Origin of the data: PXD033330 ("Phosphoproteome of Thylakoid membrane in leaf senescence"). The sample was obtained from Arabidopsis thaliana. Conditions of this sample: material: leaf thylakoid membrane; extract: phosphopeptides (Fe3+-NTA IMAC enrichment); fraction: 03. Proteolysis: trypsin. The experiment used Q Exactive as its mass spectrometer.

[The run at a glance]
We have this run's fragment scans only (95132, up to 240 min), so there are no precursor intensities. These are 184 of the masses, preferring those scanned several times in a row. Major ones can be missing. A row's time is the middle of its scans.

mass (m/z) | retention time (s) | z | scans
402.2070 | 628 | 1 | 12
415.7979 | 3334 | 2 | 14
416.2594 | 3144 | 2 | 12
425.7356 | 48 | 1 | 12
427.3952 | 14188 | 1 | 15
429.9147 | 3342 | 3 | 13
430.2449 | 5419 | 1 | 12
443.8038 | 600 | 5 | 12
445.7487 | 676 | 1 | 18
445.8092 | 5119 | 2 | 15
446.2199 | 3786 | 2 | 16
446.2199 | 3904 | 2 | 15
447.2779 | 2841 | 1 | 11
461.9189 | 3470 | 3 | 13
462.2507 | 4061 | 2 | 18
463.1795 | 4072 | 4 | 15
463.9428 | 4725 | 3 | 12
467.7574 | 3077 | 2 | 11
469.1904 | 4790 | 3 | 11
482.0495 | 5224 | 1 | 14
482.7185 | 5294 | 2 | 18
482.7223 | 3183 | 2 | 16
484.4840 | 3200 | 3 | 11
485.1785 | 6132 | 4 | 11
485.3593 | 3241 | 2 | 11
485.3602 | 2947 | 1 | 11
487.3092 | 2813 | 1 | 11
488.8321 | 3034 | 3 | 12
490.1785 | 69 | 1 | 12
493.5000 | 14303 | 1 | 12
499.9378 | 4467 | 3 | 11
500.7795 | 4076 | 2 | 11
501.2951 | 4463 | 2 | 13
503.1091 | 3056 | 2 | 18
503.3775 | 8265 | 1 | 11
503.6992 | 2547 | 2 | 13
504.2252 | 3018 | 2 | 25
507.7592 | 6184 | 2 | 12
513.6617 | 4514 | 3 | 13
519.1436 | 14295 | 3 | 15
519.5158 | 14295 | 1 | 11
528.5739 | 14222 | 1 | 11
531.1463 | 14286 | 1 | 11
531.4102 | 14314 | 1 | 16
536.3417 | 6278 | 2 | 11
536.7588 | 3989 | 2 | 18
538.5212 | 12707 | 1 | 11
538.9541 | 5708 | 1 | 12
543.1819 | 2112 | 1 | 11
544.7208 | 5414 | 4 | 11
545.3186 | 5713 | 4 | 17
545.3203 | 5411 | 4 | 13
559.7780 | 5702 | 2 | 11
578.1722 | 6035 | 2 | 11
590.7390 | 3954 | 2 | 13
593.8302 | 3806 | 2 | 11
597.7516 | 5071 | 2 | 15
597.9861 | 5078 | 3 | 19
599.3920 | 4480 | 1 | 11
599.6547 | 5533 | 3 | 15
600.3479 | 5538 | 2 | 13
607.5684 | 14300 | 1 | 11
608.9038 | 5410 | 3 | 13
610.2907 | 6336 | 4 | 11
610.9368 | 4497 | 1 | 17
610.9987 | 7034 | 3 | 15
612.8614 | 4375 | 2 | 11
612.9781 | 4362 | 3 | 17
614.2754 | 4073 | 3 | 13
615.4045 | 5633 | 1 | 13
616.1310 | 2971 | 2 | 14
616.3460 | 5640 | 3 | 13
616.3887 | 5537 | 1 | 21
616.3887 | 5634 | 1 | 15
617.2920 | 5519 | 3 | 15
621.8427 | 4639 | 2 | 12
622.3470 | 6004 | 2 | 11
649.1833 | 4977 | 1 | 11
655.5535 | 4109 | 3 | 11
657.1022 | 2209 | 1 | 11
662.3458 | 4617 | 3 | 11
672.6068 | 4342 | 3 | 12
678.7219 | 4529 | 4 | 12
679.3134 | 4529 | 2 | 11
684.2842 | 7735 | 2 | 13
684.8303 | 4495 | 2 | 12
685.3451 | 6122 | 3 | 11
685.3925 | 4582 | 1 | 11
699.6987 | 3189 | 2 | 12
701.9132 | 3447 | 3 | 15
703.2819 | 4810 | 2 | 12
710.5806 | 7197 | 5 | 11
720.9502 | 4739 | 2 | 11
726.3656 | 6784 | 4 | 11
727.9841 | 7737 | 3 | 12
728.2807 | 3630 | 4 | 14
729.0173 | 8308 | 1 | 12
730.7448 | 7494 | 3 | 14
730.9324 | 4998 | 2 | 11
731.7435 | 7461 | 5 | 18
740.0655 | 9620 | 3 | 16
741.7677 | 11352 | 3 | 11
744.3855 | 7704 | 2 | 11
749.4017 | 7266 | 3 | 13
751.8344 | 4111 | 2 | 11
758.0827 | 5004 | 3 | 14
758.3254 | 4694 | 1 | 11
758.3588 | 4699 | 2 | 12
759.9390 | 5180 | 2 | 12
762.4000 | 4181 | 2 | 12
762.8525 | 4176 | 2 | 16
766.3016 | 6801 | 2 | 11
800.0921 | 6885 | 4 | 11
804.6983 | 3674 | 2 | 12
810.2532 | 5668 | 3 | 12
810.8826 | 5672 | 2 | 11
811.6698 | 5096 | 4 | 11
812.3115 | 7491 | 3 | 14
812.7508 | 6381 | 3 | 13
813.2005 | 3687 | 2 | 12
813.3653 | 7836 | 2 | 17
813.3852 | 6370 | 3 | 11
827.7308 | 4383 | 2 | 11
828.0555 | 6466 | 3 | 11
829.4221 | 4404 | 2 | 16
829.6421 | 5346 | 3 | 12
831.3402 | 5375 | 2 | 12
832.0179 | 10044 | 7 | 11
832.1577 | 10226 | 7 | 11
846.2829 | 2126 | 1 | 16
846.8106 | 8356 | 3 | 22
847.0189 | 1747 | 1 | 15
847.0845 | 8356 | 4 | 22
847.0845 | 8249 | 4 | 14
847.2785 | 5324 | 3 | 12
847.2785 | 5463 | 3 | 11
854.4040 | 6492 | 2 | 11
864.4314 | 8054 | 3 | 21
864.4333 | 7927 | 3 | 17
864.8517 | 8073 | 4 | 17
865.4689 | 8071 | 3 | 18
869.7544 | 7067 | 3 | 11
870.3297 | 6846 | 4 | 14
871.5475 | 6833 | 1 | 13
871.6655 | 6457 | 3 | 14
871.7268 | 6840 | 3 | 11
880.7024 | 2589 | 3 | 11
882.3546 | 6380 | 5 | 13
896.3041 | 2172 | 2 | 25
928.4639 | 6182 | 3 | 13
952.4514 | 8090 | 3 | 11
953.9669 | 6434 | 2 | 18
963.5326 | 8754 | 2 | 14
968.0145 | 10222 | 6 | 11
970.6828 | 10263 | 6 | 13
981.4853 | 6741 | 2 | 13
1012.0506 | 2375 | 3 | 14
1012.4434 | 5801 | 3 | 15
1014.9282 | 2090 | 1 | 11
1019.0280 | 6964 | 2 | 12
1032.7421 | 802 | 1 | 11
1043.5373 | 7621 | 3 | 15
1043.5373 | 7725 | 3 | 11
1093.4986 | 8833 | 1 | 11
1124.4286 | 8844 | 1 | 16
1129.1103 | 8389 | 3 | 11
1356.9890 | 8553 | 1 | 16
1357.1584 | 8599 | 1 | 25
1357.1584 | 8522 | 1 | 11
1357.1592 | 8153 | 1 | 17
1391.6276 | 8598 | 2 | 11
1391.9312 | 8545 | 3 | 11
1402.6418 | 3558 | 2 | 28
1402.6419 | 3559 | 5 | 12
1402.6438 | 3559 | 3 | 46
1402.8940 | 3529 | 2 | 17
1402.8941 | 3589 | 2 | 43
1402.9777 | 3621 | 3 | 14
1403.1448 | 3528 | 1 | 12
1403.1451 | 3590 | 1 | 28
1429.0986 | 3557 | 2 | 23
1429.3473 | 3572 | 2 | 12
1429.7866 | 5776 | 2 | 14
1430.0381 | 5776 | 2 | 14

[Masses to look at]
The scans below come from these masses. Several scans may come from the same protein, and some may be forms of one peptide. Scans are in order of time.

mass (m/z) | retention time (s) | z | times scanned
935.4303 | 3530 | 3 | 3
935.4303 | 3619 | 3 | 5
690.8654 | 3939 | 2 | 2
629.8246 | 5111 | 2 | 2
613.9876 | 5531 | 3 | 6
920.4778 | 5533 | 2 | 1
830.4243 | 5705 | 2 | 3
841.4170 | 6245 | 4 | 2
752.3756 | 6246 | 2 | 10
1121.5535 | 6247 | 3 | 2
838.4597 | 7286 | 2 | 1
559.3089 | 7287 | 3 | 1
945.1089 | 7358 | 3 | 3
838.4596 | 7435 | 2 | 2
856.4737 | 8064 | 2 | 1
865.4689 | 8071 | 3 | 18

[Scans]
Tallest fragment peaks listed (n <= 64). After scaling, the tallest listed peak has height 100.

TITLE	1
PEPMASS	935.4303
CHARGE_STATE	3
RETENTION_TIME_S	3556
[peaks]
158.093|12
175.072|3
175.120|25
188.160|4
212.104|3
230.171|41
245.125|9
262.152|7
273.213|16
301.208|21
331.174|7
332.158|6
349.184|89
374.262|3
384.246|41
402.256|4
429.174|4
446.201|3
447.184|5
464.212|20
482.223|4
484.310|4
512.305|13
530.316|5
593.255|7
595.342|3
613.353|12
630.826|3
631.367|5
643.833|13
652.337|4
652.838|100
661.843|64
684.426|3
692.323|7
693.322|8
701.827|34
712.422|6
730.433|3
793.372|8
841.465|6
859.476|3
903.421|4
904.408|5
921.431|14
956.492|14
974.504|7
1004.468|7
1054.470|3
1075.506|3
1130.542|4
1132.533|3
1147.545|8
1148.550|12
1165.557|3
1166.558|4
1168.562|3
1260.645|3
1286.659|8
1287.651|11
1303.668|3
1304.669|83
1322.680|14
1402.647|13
Top hit: [TMT6plex]-ETEQS[Phospho]IVLNEMERSSVEETER
Estimated probability: 0.35
Fragment matches: 175.120: y1; 158.093: y1-NH3; 1075.506: y9-NH3; 1402.647: precursor^2; 230.171: intact tag

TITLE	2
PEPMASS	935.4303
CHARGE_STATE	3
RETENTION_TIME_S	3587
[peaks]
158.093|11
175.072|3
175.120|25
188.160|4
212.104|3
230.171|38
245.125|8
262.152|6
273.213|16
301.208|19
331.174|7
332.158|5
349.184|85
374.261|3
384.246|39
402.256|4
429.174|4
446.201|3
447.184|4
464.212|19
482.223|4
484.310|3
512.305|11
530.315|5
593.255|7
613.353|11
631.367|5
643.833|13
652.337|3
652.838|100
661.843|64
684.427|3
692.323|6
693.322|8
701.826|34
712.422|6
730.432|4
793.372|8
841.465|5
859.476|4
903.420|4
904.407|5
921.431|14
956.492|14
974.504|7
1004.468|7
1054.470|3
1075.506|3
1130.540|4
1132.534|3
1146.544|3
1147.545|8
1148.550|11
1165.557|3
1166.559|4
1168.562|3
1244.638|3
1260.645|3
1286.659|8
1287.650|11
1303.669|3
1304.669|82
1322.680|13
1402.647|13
Top hit: [TMT6plex]-ETEQS[Phospho]IVLNEMERSSVEETER
Estimated probability: 0.35
Fragment matches: 175.120: y1; 158.093: y1-NH3; 1075.506: y9-NH3; 1402.647: precursor^2; 230.171: intact tag

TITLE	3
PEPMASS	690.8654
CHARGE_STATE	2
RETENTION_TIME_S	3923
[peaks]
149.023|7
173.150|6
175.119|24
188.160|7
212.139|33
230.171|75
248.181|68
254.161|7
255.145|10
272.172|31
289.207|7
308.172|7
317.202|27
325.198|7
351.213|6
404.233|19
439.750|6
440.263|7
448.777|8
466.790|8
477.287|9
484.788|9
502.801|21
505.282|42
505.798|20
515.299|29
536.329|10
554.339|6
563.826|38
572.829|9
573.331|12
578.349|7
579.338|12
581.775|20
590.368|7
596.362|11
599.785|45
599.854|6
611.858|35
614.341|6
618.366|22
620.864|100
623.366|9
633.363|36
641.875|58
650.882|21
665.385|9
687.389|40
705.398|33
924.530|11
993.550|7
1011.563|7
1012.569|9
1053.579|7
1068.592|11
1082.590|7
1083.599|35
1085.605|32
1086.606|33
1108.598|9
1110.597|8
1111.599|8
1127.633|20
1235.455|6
Top hit: [TMT6plex]-SSTIS[Phospho]PARPR
Estimated probability: 0.99
Fragment matches: 175.119: y1; 272.172: y2; 596.362: y5; 317.202: b1; 404.233: b2; 505.282: b3; 618.366: b4; 254.161: y2-H2O; 255.145: y2-NH3; 579.338: y5-NH3; 665.385: y6-H3PO4; 440.263: y8-H3PO4^2; 687.389: b5-H3PO4; 289.207: a1; 477.287: a3; 590.368: a4; 641.875: precursor-H3PO4^2; 325.198: int. PAR; 230.171: intact tag

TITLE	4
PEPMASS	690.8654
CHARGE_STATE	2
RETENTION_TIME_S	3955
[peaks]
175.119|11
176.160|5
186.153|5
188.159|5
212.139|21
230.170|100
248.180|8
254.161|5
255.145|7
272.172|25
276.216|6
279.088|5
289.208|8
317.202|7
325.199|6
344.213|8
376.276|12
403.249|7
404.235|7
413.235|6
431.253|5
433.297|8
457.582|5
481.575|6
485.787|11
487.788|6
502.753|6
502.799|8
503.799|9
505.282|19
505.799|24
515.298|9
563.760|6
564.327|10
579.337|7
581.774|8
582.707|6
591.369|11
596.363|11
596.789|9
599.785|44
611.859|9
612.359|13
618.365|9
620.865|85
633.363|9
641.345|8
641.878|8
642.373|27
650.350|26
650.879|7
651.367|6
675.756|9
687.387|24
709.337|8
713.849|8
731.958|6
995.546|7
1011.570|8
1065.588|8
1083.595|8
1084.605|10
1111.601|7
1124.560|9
The same precursor as scan 3. Recurring here: scan 3's b1, b2, b3, b4, y1, y2 and y5.
Top hit: [TMT6plex]-SSTIS[Phospho]PARPR
Estimated probability: 0.99
Fragment matches: 175.119: y1; 272.172: y2; 596.363: y5; 317.202: b1; 404.235: b2; 505.282: b3; 618.365: b4; 254.161: y2-H2O; 255.145: y2-NH3; 579.337: y5-NH3; 687.387: b5-H3PO4; 1011.570: b8-H3PO4; 289.208: a1; 641.878: precursor-H3PO4^2; 230.170: intact tag

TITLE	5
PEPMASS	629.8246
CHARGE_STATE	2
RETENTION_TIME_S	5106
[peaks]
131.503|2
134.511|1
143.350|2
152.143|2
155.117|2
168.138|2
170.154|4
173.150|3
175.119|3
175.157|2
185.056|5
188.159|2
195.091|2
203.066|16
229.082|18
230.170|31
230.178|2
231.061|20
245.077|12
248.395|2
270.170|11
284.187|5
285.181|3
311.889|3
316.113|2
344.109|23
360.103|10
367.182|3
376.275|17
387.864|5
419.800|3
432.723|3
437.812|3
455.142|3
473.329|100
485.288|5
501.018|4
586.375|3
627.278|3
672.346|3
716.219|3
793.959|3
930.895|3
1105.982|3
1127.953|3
Top hit: [Acetyl]-ADDEVVDPK[TMT6plex]
Estimated probability: 0.30
Fragment matches: 376.275: y1; 473.329: y2; 229.082: b2; 344.109: b3; 455.142: b4-H2O; 316.113: a3; 203.066: int. DD-CO; 231.061: int. DD; 245.077: int. DE; 360.103: int. DDE; 230.170: intact tag

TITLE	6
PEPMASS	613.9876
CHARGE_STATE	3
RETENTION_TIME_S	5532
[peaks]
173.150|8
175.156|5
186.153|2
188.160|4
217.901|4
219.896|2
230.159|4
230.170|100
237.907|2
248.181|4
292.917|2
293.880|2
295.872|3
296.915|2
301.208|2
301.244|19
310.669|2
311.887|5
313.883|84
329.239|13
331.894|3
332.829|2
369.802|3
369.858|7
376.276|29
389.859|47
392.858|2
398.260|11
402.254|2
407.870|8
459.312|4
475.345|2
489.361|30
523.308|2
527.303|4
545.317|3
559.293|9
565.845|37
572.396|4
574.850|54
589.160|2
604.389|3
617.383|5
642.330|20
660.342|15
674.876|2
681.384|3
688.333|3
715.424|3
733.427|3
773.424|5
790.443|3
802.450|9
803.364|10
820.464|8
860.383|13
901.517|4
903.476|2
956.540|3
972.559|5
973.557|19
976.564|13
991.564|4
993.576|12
Top hit: [TMT6plex]-AEEEDGVSLGTM[Oxidation]K[TMT6plex]
Estimated probability: 0.90
Fragment matches: 376.276: y1; 523.308: y2; 681.384: y4; 301.208: b1; 559.293: b3; 688.333: b4; 803.364: b5; 860.383: b6; 459.312: y2-CH4SO; 617.383: y4-CH4SO; 402.254: a2; 660.342: a4; 230.170: intact tag

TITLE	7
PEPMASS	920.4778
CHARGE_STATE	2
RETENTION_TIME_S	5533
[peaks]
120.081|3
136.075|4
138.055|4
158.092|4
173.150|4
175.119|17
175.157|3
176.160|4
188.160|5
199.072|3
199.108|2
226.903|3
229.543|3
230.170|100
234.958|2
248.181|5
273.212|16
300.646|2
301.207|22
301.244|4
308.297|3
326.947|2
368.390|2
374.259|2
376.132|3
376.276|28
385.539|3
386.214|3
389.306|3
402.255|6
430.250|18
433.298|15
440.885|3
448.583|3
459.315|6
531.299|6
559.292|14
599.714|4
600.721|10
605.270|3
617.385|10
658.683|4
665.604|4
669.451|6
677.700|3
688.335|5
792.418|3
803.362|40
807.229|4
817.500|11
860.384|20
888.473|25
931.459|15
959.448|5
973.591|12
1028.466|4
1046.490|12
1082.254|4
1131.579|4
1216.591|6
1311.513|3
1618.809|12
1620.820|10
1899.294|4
Same neutral mass as scan 6, in a different charge state and at about the same time. The peaks in common include scan 6's b1, b3, b4, b5, b6 and y1.
Top hit: [TMT6plex]-AEEEDGVSLGTM[Oxidation]K[TMT6plex]
Estimated probability: 0.99
Fragment matches: 376.276: y1; 301.207: b1; 430.250: b2; 559.292: b3; 688.335: b4; 803.362: b5; 860.384: b6; 959.448: b7; 1046.490: b8; 1216.591: b10; 459.315: y2-CH4SO; 617.385: y4-CH4SO; 817.500: y6-CH4SO; 973.591: y8-CH4SO; 1028.466: b8-H2O; 273.212: a1; 402.255: a2; 531.299: a3; 931.459: a7; 888.473: precursor-CH4SO^2; 230.170: intact tag

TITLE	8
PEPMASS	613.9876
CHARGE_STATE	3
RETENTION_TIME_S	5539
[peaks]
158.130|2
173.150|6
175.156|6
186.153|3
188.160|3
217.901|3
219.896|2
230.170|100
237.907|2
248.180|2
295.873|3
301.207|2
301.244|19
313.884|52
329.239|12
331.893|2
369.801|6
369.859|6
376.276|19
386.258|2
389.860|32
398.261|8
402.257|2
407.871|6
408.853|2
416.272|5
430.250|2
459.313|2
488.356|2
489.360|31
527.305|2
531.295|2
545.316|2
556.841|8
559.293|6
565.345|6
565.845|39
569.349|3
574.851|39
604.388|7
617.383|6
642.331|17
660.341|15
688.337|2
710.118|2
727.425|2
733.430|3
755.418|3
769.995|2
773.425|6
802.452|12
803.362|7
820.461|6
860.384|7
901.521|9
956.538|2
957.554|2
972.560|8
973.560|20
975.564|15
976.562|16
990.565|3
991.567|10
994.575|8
The same precursor as scan 6 and at about the same time. Shared peaks include scan 6's b1, b3, b4, b5, b6 and y1.
Top hit: [TMT6plex]-AEEEDGVSLGTM[Oxidation]K[TMT6plex]
Estimated probability: 0.90
Fragment matches: 376.276: y1; 301.207: b1; 430.250: b2; 559.293: b3; 688.337: b4; 803.362: b5; 860.384: b6; 459.313: y2-CH4SO; 617.383: y4-CH4SO; 402.257: a2; 531.295: a3; 660.341: a4; 230.170: intact tag

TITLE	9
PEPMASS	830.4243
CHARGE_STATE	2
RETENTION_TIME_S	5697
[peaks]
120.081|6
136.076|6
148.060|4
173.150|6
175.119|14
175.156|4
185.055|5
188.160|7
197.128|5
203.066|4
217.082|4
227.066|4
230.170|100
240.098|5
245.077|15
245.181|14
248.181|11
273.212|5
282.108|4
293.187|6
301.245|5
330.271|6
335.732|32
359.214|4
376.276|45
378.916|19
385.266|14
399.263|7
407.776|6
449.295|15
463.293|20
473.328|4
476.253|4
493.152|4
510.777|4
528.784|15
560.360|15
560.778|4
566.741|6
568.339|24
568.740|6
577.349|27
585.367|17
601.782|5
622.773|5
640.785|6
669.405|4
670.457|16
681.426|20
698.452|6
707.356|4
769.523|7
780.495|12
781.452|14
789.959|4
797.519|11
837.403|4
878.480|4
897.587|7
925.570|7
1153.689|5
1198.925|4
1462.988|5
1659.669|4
Top hit: [TMT6plex]-RAQIVQLDEDDE
Estimated probability: 0.99
Fragment matches: 148.060: y1; 585.367: b3; 698.452: b4; 797.519: b5; 925.570: b6; 463.293: b6^2; 1153.689: b8; 577.349: b8^2; 245.077: y2-H2O; 568.339: b3-NH3; 681.426: b4-NH3; 780.495: b5-NH3; 670.457: a4; 769.523: a5; 897.587: a6; 230.170: intact tag

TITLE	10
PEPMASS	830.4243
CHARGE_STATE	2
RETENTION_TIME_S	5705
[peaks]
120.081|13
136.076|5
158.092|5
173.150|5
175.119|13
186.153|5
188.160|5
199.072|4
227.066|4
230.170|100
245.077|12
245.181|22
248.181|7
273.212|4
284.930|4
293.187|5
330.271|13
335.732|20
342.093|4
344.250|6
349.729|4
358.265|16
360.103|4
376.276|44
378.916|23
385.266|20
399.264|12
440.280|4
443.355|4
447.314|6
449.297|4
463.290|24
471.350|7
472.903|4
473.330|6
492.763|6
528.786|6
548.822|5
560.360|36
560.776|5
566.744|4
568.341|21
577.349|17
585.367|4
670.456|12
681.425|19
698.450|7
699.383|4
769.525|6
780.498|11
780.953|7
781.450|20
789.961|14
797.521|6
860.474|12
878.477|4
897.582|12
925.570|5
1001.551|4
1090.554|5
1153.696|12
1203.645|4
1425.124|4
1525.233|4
The same precursor as scan 9 and at about the same time. Recurring here: that scan's b3, b4, b5, b6, b6^2, b8 and b8^2.
Top hit: [TMT6plex]-RAQIVQLDEDDE
Estimated probability: 0.99
Fragment matches: 585.367: b3; 698.450: b4; 797.521: b5; 925.570: b6; 463.290: b6^2; 1153.696: b8; 577.349: b8^2; 699.383: b10^2; 245.077: y2-H2O; 360.103: y3-H2O; 440.280: b2-NH3; 568.341: b3-NH3; 681.425: b4-NH3; 780.498: b5-NH3; 670.456: a4; 769.525: a5; 897.582: a6; 230.170: intact tag

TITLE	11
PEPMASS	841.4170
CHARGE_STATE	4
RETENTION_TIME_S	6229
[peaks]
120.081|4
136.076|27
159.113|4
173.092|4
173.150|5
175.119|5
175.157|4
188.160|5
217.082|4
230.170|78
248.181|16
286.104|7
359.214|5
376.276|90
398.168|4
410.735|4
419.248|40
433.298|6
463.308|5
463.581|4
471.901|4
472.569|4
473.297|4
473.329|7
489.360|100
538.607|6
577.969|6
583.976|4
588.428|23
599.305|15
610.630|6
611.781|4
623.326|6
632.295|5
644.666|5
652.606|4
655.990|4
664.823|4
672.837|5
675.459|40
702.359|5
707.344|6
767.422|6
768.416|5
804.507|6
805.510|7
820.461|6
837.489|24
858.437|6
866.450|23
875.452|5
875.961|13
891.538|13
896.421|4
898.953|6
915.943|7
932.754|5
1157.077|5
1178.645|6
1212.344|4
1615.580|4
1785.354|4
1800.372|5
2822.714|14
Top hit: [TMT6plex]-ERPRS[Phospho]PPTNSLSM[Oxidation]DYQTADSESVLK[TMT6plex]
Estimated probability: 0.90
Fragment matches: 376.276: y1; 489.360: y2; 588.428: y3; 675.459: y4; 804.507: y5; 891.538: y6; 1178.645: y9; 359.214: b1; 672.837: b9^2; 837.489: b5-H3PO4; 419.248: b5-H3PO4^2; 707.344: b10-H2O^2; 767.422: b12-H3PO4^2; 173.092: int. TA; 217.082: int. SE; 136.076: imm. Y; 230.170: intact tag

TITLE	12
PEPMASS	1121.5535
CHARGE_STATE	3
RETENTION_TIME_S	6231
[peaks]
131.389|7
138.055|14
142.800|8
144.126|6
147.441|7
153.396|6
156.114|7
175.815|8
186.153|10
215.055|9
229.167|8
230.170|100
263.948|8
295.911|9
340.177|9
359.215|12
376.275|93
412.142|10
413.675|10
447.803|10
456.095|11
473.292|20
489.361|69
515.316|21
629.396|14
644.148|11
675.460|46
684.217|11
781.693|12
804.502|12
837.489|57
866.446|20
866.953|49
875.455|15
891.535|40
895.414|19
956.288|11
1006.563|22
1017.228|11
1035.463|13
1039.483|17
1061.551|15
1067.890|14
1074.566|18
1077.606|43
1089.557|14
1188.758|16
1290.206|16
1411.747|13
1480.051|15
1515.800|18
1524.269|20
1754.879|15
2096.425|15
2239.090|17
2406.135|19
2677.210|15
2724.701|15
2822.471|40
Top hit: [TMT6plex]-ERPRS[Phospho]PPTNSLSM[Oxidation]DYQTADSESVLK[TMT6plex]
Estimated probability: 0.45
Alternative assignments: [TMT6plex]-ERPRSPPTNSLSM[Oxidation]DYQT[Phospho]ADSESVLK[TMT6plex] 0.15; [TMT6plex]-ERPRSPPTNSLS[Phospho]M[Oxidation]DYQTADSESVLK[TMT6plex] 0.15; [TMT6plex]-ERPRSPPTNS[Phospho]LSM[Oxidation]DYQTADSESVLK[TMT6plex] 0.10
Fragment matches (first sequence): 376.275: y1; 489.361: y2; 675.460: y4; 804.502: y5; 891.535: y6; 1006.563: y7; 1077.606: y8; 359.215: b1; 515.316: b2; 1754.879: y14-CH4SO; 837.489: b5-H3PO4; 2677.210: b22-H3PO4; 230.170: intact tag

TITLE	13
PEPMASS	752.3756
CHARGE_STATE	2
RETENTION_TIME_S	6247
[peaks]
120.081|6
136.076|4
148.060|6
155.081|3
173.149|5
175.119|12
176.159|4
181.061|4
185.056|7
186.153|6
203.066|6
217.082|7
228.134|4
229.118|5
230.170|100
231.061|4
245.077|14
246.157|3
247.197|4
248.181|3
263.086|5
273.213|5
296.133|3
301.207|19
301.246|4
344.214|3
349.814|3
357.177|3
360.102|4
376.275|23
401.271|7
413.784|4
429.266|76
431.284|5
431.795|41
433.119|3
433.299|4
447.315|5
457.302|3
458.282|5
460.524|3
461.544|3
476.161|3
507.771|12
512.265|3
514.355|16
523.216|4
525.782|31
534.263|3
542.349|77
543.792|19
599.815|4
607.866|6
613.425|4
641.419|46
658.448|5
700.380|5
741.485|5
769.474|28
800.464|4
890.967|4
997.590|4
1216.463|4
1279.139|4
Compared with scan 9, this peptide measures about 156.10 Da lighter. Shared peaks include that scan's y1. Moved by the same mass: scan 9's b3 to 429.266 (b2 here), b4 to 542.349 (b3 here), b5 to 641.419 (b4 here), b6 to 769.474 (b5 here), b8 to 997.590 (b7 here).
Top hit: [TMT6plex]-AQIVQLDEDDE
Estimated probability: 0.99
Fragment matches: 148.060: y1; 263.086: y2; 301.207: b1; 429.266: b2; 542.349: b3; 641.419: b4; 769.474: b5; 997.590: b7; 245.077: y2-H2O; 360.102: y3-H2O; 273.213: a1; 401.271: a2; 514.355: a3; 613.425: a4; 741.485: a5; 203.066: int. DD-CO; 228.134: int. VQ; 229.118: int. LD; 231.061: int. DD; 357.177: int. QLD; 230.170: intact tag

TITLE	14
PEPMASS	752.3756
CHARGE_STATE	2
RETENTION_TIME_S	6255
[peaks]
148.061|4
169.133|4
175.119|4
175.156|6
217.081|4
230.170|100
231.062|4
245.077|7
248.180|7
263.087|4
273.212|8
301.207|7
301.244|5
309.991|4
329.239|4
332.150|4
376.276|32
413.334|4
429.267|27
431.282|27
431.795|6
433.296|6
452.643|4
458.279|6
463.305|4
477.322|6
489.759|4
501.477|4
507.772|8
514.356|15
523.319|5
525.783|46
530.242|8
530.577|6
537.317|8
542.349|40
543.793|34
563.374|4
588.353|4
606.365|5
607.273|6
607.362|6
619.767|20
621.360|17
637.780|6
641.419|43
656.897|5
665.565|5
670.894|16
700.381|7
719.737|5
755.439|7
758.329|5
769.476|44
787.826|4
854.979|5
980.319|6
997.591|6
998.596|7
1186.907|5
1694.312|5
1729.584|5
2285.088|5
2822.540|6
The same precursor as scan 13 and at about the same time. The peaks in common include that scan's b1, b2, b3, b4, b5, b7, y1 and y2.
Top hit: [TMT6plex]-AQIVQLDEDDE
Estimated probability: 0.99
Fragment matches: 148.061: y1; 263.087: y2; 301.207: b1; 429.267: b2; 542.349: b3; 641.419: b4; 769.476: b5; 997.591: b7; 245.077: y2-H2O; 273.212: a1; 514.356: a3; 230.170: intact tag

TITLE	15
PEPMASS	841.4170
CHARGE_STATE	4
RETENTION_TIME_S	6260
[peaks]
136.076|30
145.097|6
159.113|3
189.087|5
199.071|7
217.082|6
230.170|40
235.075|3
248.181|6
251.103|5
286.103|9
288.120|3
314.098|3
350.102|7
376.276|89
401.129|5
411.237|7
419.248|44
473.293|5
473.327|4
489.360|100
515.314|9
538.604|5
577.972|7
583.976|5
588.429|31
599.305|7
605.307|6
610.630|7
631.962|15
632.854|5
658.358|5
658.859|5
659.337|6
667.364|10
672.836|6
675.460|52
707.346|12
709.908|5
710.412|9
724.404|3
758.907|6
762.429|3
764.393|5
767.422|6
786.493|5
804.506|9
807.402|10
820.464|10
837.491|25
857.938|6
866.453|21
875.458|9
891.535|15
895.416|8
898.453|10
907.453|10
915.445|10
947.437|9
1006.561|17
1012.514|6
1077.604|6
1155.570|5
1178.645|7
The same precursor as scan 11. Recurring here: that scan's b9^2, y1, y2, y3, y4, y5, y6 and y9.
Top hit: [TMT6plex]-ERPRS[Phospho]PPTNSLSM[Oxidation]DYQTADSESVLK[TMT6plex]
Estimated probability: 0.98
Fragment matches: 376.276: y1; 489.360: y2; 588.429: y3; 675.460: y4; 804.506: y5; 891.535: y6; 1006.561: y7; 1077.604: y8; 1178.645: y9; 515.314: b2; 672.836: b9^2; 947.437: b14^2; 631.962: b14^3; 786.493: y5-H2O; 837.491: b5-H3PO4; 419.248: b5-H3PO4^2; 667.364: b10-H3PO4^2; 707.346: b10-H2O^2; 767.422: b12-H3PO4^2; 807.402: b12-H2O^2; 898.453: b14-H3PO4^2; 189.087: int. SE-CO; 199.071: int. SE-H2O; 217.082: int. SE; 235.075: int. SM[Oxidation]; 288.120: int. TAD; 350.102: int. SM[Oxidation]D; 136.076: imm. Y; 230.170: intact tag

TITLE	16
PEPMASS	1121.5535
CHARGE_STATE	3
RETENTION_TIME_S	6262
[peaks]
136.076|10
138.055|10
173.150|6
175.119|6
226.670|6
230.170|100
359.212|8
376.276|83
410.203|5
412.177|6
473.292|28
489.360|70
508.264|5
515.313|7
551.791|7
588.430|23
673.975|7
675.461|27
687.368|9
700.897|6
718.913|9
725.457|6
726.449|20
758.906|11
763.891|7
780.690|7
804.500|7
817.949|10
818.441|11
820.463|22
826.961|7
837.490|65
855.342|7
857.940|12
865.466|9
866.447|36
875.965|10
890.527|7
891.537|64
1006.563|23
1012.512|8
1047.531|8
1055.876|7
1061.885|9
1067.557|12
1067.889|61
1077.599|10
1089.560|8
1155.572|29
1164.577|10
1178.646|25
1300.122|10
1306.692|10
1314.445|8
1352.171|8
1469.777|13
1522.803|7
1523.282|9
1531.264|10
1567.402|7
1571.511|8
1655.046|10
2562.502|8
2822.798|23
Same neutral mass as scan 11, at another charge. The peaks in common include scan 11's b1, y1, y2, y3, y4, y5, y6 and y9.
Top hit: [TMT6plex]-ERPRS[Phospho]PPTNSLSM[Oxidation]DYQTADSESVLK[TMT6plex]
Estimated probability: 0.55
Alternative assignments: [TMT6plex]-ERPRSPPTNSLS[Phospho]M[Oxidation]DYQTADSESVLK[TMT6plex] 0.25; [TMT6plex]-ERPRSPPTNS[Phospho]LSM[Oxidation]DYQTADSESVLK[TMT6plex] 0.15
Fragment matches (first sequence): 376.276: y1; 489.360: y2; 588.430: y3; 675.461: y4; 804.500: y5; 891.537: y6; 1006.563: y7; 1077.599: y8; 1178.646: y9; 1306.692: y10; 1469.777: y11; 359.212: b1; 515.313: b2; 837.490: b5-H3PO4; 763.891: b11-H2O^2; 410.203: int. PPTN; 136.076: imm. Y; 230.170: intact tag

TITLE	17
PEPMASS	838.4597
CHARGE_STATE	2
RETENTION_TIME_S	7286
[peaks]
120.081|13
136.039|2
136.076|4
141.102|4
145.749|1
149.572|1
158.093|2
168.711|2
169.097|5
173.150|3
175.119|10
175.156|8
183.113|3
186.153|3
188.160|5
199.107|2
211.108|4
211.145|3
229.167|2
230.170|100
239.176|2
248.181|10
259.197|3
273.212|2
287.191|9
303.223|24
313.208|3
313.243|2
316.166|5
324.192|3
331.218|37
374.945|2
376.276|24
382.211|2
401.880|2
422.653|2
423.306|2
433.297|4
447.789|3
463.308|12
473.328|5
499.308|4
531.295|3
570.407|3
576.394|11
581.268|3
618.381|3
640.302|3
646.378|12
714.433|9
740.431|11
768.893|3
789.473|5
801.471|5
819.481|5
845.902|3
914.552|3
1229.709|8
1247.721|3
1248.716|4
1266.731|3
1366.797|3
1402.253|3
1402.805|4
Top hit: [TMT6plex]-TPAFLS[Phospho]SSLSK[TMT6plex]
Estimated probability: 0.50
Alternative assignments: [TMT6plex]-TPAFLSS[Phospho]SLSK[TMT6plex] 0.25; [TMT6plex]-TPAFLSSS[Phospho]LSK[TMT6plex] 0.25
Fragment matches (first sequence): 376.276: y1; 463.308: y2; 576.394: y3; 331.218: b1; 499.308: b3; 646.378: b4; 819.481: y6-H3PO4; 1247.721: y10-H3PO4; 303.223: a1; 618.381: a4; 789.473: precursor-H3PO4^2; 316.166: int. PAF; 120.081: imm. F; 230.170: intact tag

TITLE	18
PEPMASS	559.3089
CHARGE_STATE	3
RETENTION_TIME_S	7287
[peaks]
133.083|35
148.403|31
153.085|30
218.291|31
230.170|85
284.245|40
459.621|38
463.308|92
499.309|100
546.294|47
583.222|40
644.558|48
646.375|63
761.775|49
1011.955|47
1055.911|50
Top hit: [TMT6plex]-TPAFLS[Phospho]SSLSK[TMT6plex]
Estimated probability: 0.50
Alternative assignments: [TMT6plex]-TPAFLSS[Phospho]SLSK[TMT6plex] 0.25; [TMT6plex]-TPAFLSSS[Phospho]LSK[TMT6plex] 0.15
Fragment matches (first sequence): 463.308: y2; 499.309: b3; 646.375: b4; 230.170: intact tag

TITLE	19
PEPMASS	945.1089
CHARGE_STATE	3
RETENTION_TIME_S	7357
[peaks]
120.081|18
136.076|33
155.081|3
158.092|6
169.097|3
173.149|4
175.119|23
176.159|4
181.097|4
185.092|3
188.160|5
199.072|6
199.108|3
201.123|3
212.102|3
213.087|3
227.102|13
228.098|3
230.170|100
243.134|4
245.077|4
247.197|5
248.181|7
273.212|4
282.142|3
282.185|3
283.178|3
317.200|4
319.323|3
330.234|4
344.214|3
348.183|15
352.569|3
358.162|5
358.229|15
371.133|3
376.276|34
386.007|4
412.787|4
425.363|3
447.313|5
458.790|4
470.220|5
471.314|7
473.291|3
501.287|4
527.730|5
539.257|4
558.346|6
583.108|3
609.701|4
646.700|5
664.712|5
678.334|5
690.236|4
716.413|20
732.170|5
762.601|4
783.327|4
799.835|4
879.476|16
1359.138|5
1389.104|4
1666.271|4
Top hit: [TMT6plex]-QLSTGYLEDALDEDDEDYRSNR
Estimated probability: 0.90
Fragment matches: 175.119: y1; 348.183: y5^2; 470.220: y7^2; 527.730: y8^2; 358.229: b1; 471.314: b2; 558.346: b3; 716.413: b5; 879.476: b6; 158.092: y1-NH3; 678.334: y5-NH3; 330.234: a1; 358.162: int. LED; 136.076: imm. Y; 230.170: intact tag

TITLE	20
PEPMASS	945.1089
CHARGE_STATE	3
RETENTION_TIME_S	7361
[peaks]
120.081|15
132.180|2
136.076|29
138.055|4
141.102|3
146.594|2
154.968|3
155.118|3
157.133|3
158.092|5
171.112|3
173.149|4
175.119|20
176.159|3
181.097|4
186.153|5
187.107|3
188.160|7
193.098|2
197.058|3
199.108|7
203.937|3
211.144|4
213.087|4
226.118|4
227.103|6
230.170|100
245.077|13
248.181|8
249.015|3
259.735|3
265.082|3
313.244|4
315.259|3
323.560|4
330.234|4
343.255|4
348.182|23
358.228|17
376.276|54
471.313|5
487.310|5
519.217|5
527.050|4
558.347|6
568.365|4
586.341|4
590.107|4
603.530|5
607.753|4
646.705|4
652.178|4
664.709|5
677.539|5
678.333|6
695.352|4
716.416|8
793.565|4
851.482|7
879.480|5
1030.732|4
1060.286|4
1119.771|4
Same precursor as scan 19 and at about the same time. The peaks in common include scan 19's b1, b2, b3, b5, b6, y1 and y5^2.
Top hit: [TMT6plex]-QLSTGYLEDALDEDDEDYRSNR
Estimated probability: 0.90
Fragment matches: 175.119: y1; 695.352: y5; 348.182: y5^2; 358.228: b1; 471.313: b2; 558.347: b3; 716.416: b5; 879.480: b6; 158.092: y1-NH3; 678.333: y5-NH3; 519.217: y8-NH3^2; 330.234: a1; 851.482: a6; 136.076: imm. Y; 230.170: intact tag

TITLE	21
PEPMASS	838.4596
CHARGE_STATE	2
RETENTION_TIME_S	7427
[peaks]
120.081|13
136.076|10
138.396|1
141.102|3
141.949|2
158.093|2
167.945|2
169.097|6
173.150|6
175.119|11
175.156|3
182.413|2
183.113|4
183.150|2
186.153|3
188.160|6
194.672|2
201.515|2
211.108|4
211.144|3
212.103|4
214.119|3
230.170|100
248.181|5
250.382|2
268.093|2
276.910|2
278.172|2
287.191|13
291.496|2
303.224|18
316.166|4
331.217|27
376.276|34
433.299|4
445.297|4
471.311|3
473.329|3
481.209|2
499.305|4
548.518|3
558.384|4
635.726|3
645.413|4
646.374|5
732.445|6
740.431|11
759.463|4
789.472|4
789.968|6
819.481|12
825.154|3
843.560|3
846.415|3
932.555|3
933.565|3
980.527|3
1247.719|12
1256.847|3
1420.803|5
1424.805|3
Top hit: [TMT6plex]-TPAFLSSSLS[Phospho]K[TMT6plex]
Estimated probability: 0.95
Fragment matches: 376.276: y1; 331.217: b1; 499.305: b3; 646.374: b4; 759.463: b5; 445.297: y2-H3PO4; 558.384: y3-H3PO4; 645.413: y4-H3PO4; 732.445: y5-H3PO4; 819.481: y6-H3PO4; 932.555: y7-H3PO4; 1247.719: y10-H3PO4; 303.224: a1; 471.311: a3; 789.472: precursor-H3PO4^2; 316.166: int. PAF; 120.081: imm. F; 230.170: intact tag; 789.968: precursor-H3PO4^2 iso1; 933.565: y7-H3PO4 iso1

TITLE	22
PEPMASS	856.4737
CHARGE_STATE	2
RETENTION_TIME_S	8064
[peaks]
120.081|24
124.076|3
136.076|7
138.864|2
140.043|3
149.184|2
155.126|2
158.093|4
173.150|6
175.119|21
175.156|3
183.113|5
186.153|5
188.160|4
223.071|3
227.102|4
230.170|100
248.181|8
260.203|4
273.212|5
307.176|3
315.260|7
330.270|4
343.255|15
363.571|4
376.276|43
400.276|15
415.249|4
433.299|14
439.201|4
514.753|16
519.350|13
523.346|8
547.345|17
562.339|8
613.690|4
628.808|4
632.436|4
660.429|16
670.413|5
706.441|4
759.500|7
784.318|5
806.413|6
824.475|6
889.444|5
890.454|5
Top hit: [TMT6plex]-LGFIVM[Oxidation]EDEGK[TMT6plex]
Estimated probability: 0.99
Fragment matches: 376.276: y1; 433.299: y2; 562.339: y3; 806.413: y5; 343.255: b1; 400.276: b2; 547.345: b3; 660.429: b4; 759.500: b5; 889.444: y6-CH4SO; 315.260: a1; 519.350: a3; 632.436: a4; 824.475: precursor-CH4SO^2; 120.081: imm. F; 230.170: intact tag; 890.454: y6-CH4SO iso1

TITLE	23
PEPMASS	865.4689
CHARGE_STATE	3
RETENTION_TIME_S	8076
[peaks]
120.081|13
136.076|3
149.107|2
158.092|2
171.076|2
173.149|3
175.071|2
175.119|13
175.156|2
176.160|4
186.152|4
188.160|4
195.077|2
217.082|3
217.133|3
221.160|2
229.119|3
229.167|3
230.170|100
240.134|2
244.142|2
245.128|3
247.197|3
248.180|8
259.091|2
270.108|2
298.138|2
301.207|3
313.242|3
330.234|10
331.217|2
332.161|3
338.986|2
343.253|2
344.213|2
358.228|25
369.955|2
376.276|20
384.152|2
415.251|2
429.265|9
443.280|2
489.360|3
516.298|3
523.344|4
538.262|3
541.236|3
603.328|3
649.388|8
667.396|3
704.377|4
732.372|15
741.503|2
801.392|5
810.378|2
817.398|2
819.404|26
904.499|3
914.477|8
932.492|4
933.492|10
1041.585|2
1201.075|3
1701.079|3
Top hit: [TMT6plex]-QASSESLPFS[Phospho]LNK[TMT6plex]GSFK[TMT6plex]
Estimated probability: 0.80
Alternative assignments: [TMT6plex]-QASSESLPFSLNK[TMT6plex]GS[Phospho]FK[TMT6plex] 0.15
Fragment matches (first sequence): 376.276: y1; 523.344: y2; 667.396: y4; 358.228: b1; 429.265: b2; 516.298: b3; 603.328: b4; 732.372: b5; 819.404: b6; 932.492: b7; 649.388: y4-H2O; 801.392: b6-H2O; 914.477: b7-H2O; 330.234: a1; 704.377: a5; 904.499: a7; 120.081: imm. F; 230.170: intact tag

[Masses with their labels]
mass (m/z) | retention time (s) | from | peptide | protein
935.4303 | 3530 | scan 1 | [TMT6plex]-ETEQS[Phospho]IVLNEMERSSVEETER (only a guess) | -
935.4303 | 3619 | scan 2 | [TMT6plex]-ETEQS[Phospho]IVLNEMERSSVEETER (only a guess) | -
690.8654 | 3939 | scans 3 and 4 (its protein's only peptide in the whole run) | [TMT6plex]-SSTIS[Phospho]PARPR | KIN7C (rests on one peptide)
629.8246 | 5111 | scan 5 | [Acetyl]-ADDEVVDPK[TMT6plex] (only a guess) | QCR6-1, if the peptide is right
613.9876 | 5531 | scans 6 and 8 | [TMT6plex]-AEEEDGVSLGTM[Oxidation]K[TMT6plex] | Uncharacterized protein At2g36145 (Q67XT7)
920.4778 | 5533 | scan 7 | [TMT6plex]-AEEEDGVSLGTM[Oxidation]K[TMT6plex] | Uncharacterized protein At2g36145 (Q67XT7)
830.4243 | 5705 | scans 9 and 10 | [TMT6plex]-RAQIVQLDEDDE | CBP60C
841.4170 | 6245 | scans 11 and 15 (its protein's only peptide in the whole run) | [TMT6plex]-ERPRS[Phospho]PPTNSLSM[Oxidation]DYQTADSESVLK[TMT6plex] | TPR4 (rests on one peptide)
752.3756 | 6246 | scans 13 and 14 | [TMT6plex]-AQIVQLDEDDE | CBP60C
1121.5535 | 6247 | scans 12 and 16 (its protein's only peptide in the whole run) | [TMT6plex]-ERPRS[Phospho]PPTNSLSM[Oxidation]DYQTADSESVLK[TMT6plex] (site uncertain) | TPR4 (rests on one peptide)
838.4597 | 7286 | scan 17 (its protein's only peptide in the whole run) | [TMT6plex]-TPAFLS[Phospho]SSLSK[TMT6plex] (site uncertain) | AGD12 (rests on one peptide)
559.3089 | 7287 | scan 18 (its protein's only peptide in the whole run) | [TMT6plex]-TPAFLS[Phospho]SSLSK[TMT6plex] (site uncertain) | AGD12 (rests on one peptide)
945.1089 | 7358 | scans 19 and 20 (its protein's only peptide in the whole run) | [TMT6plex]-QLSTGYLEDALDEDDEDYRSNR | VIP4 (rests on one peptide)
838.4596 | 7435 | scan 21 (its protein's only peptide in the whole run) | [TMT6plex]-TPAFLSSSLS[Phospho]K[TMT6plex] | AGD12 (rests on one peptide)
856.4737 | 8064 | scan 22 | [TMT6plex]-LGFIVM[Oxidation]EDEGK[TMT6plex] | Uncharacterized protein At2g36145 (Q67XT7)
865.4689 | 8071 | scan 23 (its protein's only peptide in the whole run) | [TMT6plex]-QASSESLPFS[Phospho]LNK[TMT6plex]GSFK[TMT6plex] (site uncertain) | Calcium-dependent lipid-binding family protein (A0A1P8AMQ1) (rests on one peptide)

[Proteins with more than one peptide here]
- Scans 6, 7, 8 and 22: 2 peptides of Uncharacterized protein At2g36145 (At2g36145, Q67XT7). These scans cover residues 65-77 and 121-131 of its 189 residues.
- Scans 9, 10, 13 and 14: 2 peptides of Calmodulin-binding protein 60 C (CBP60C, C0SV51). These scans cover residues 611-622 of its 622 residues.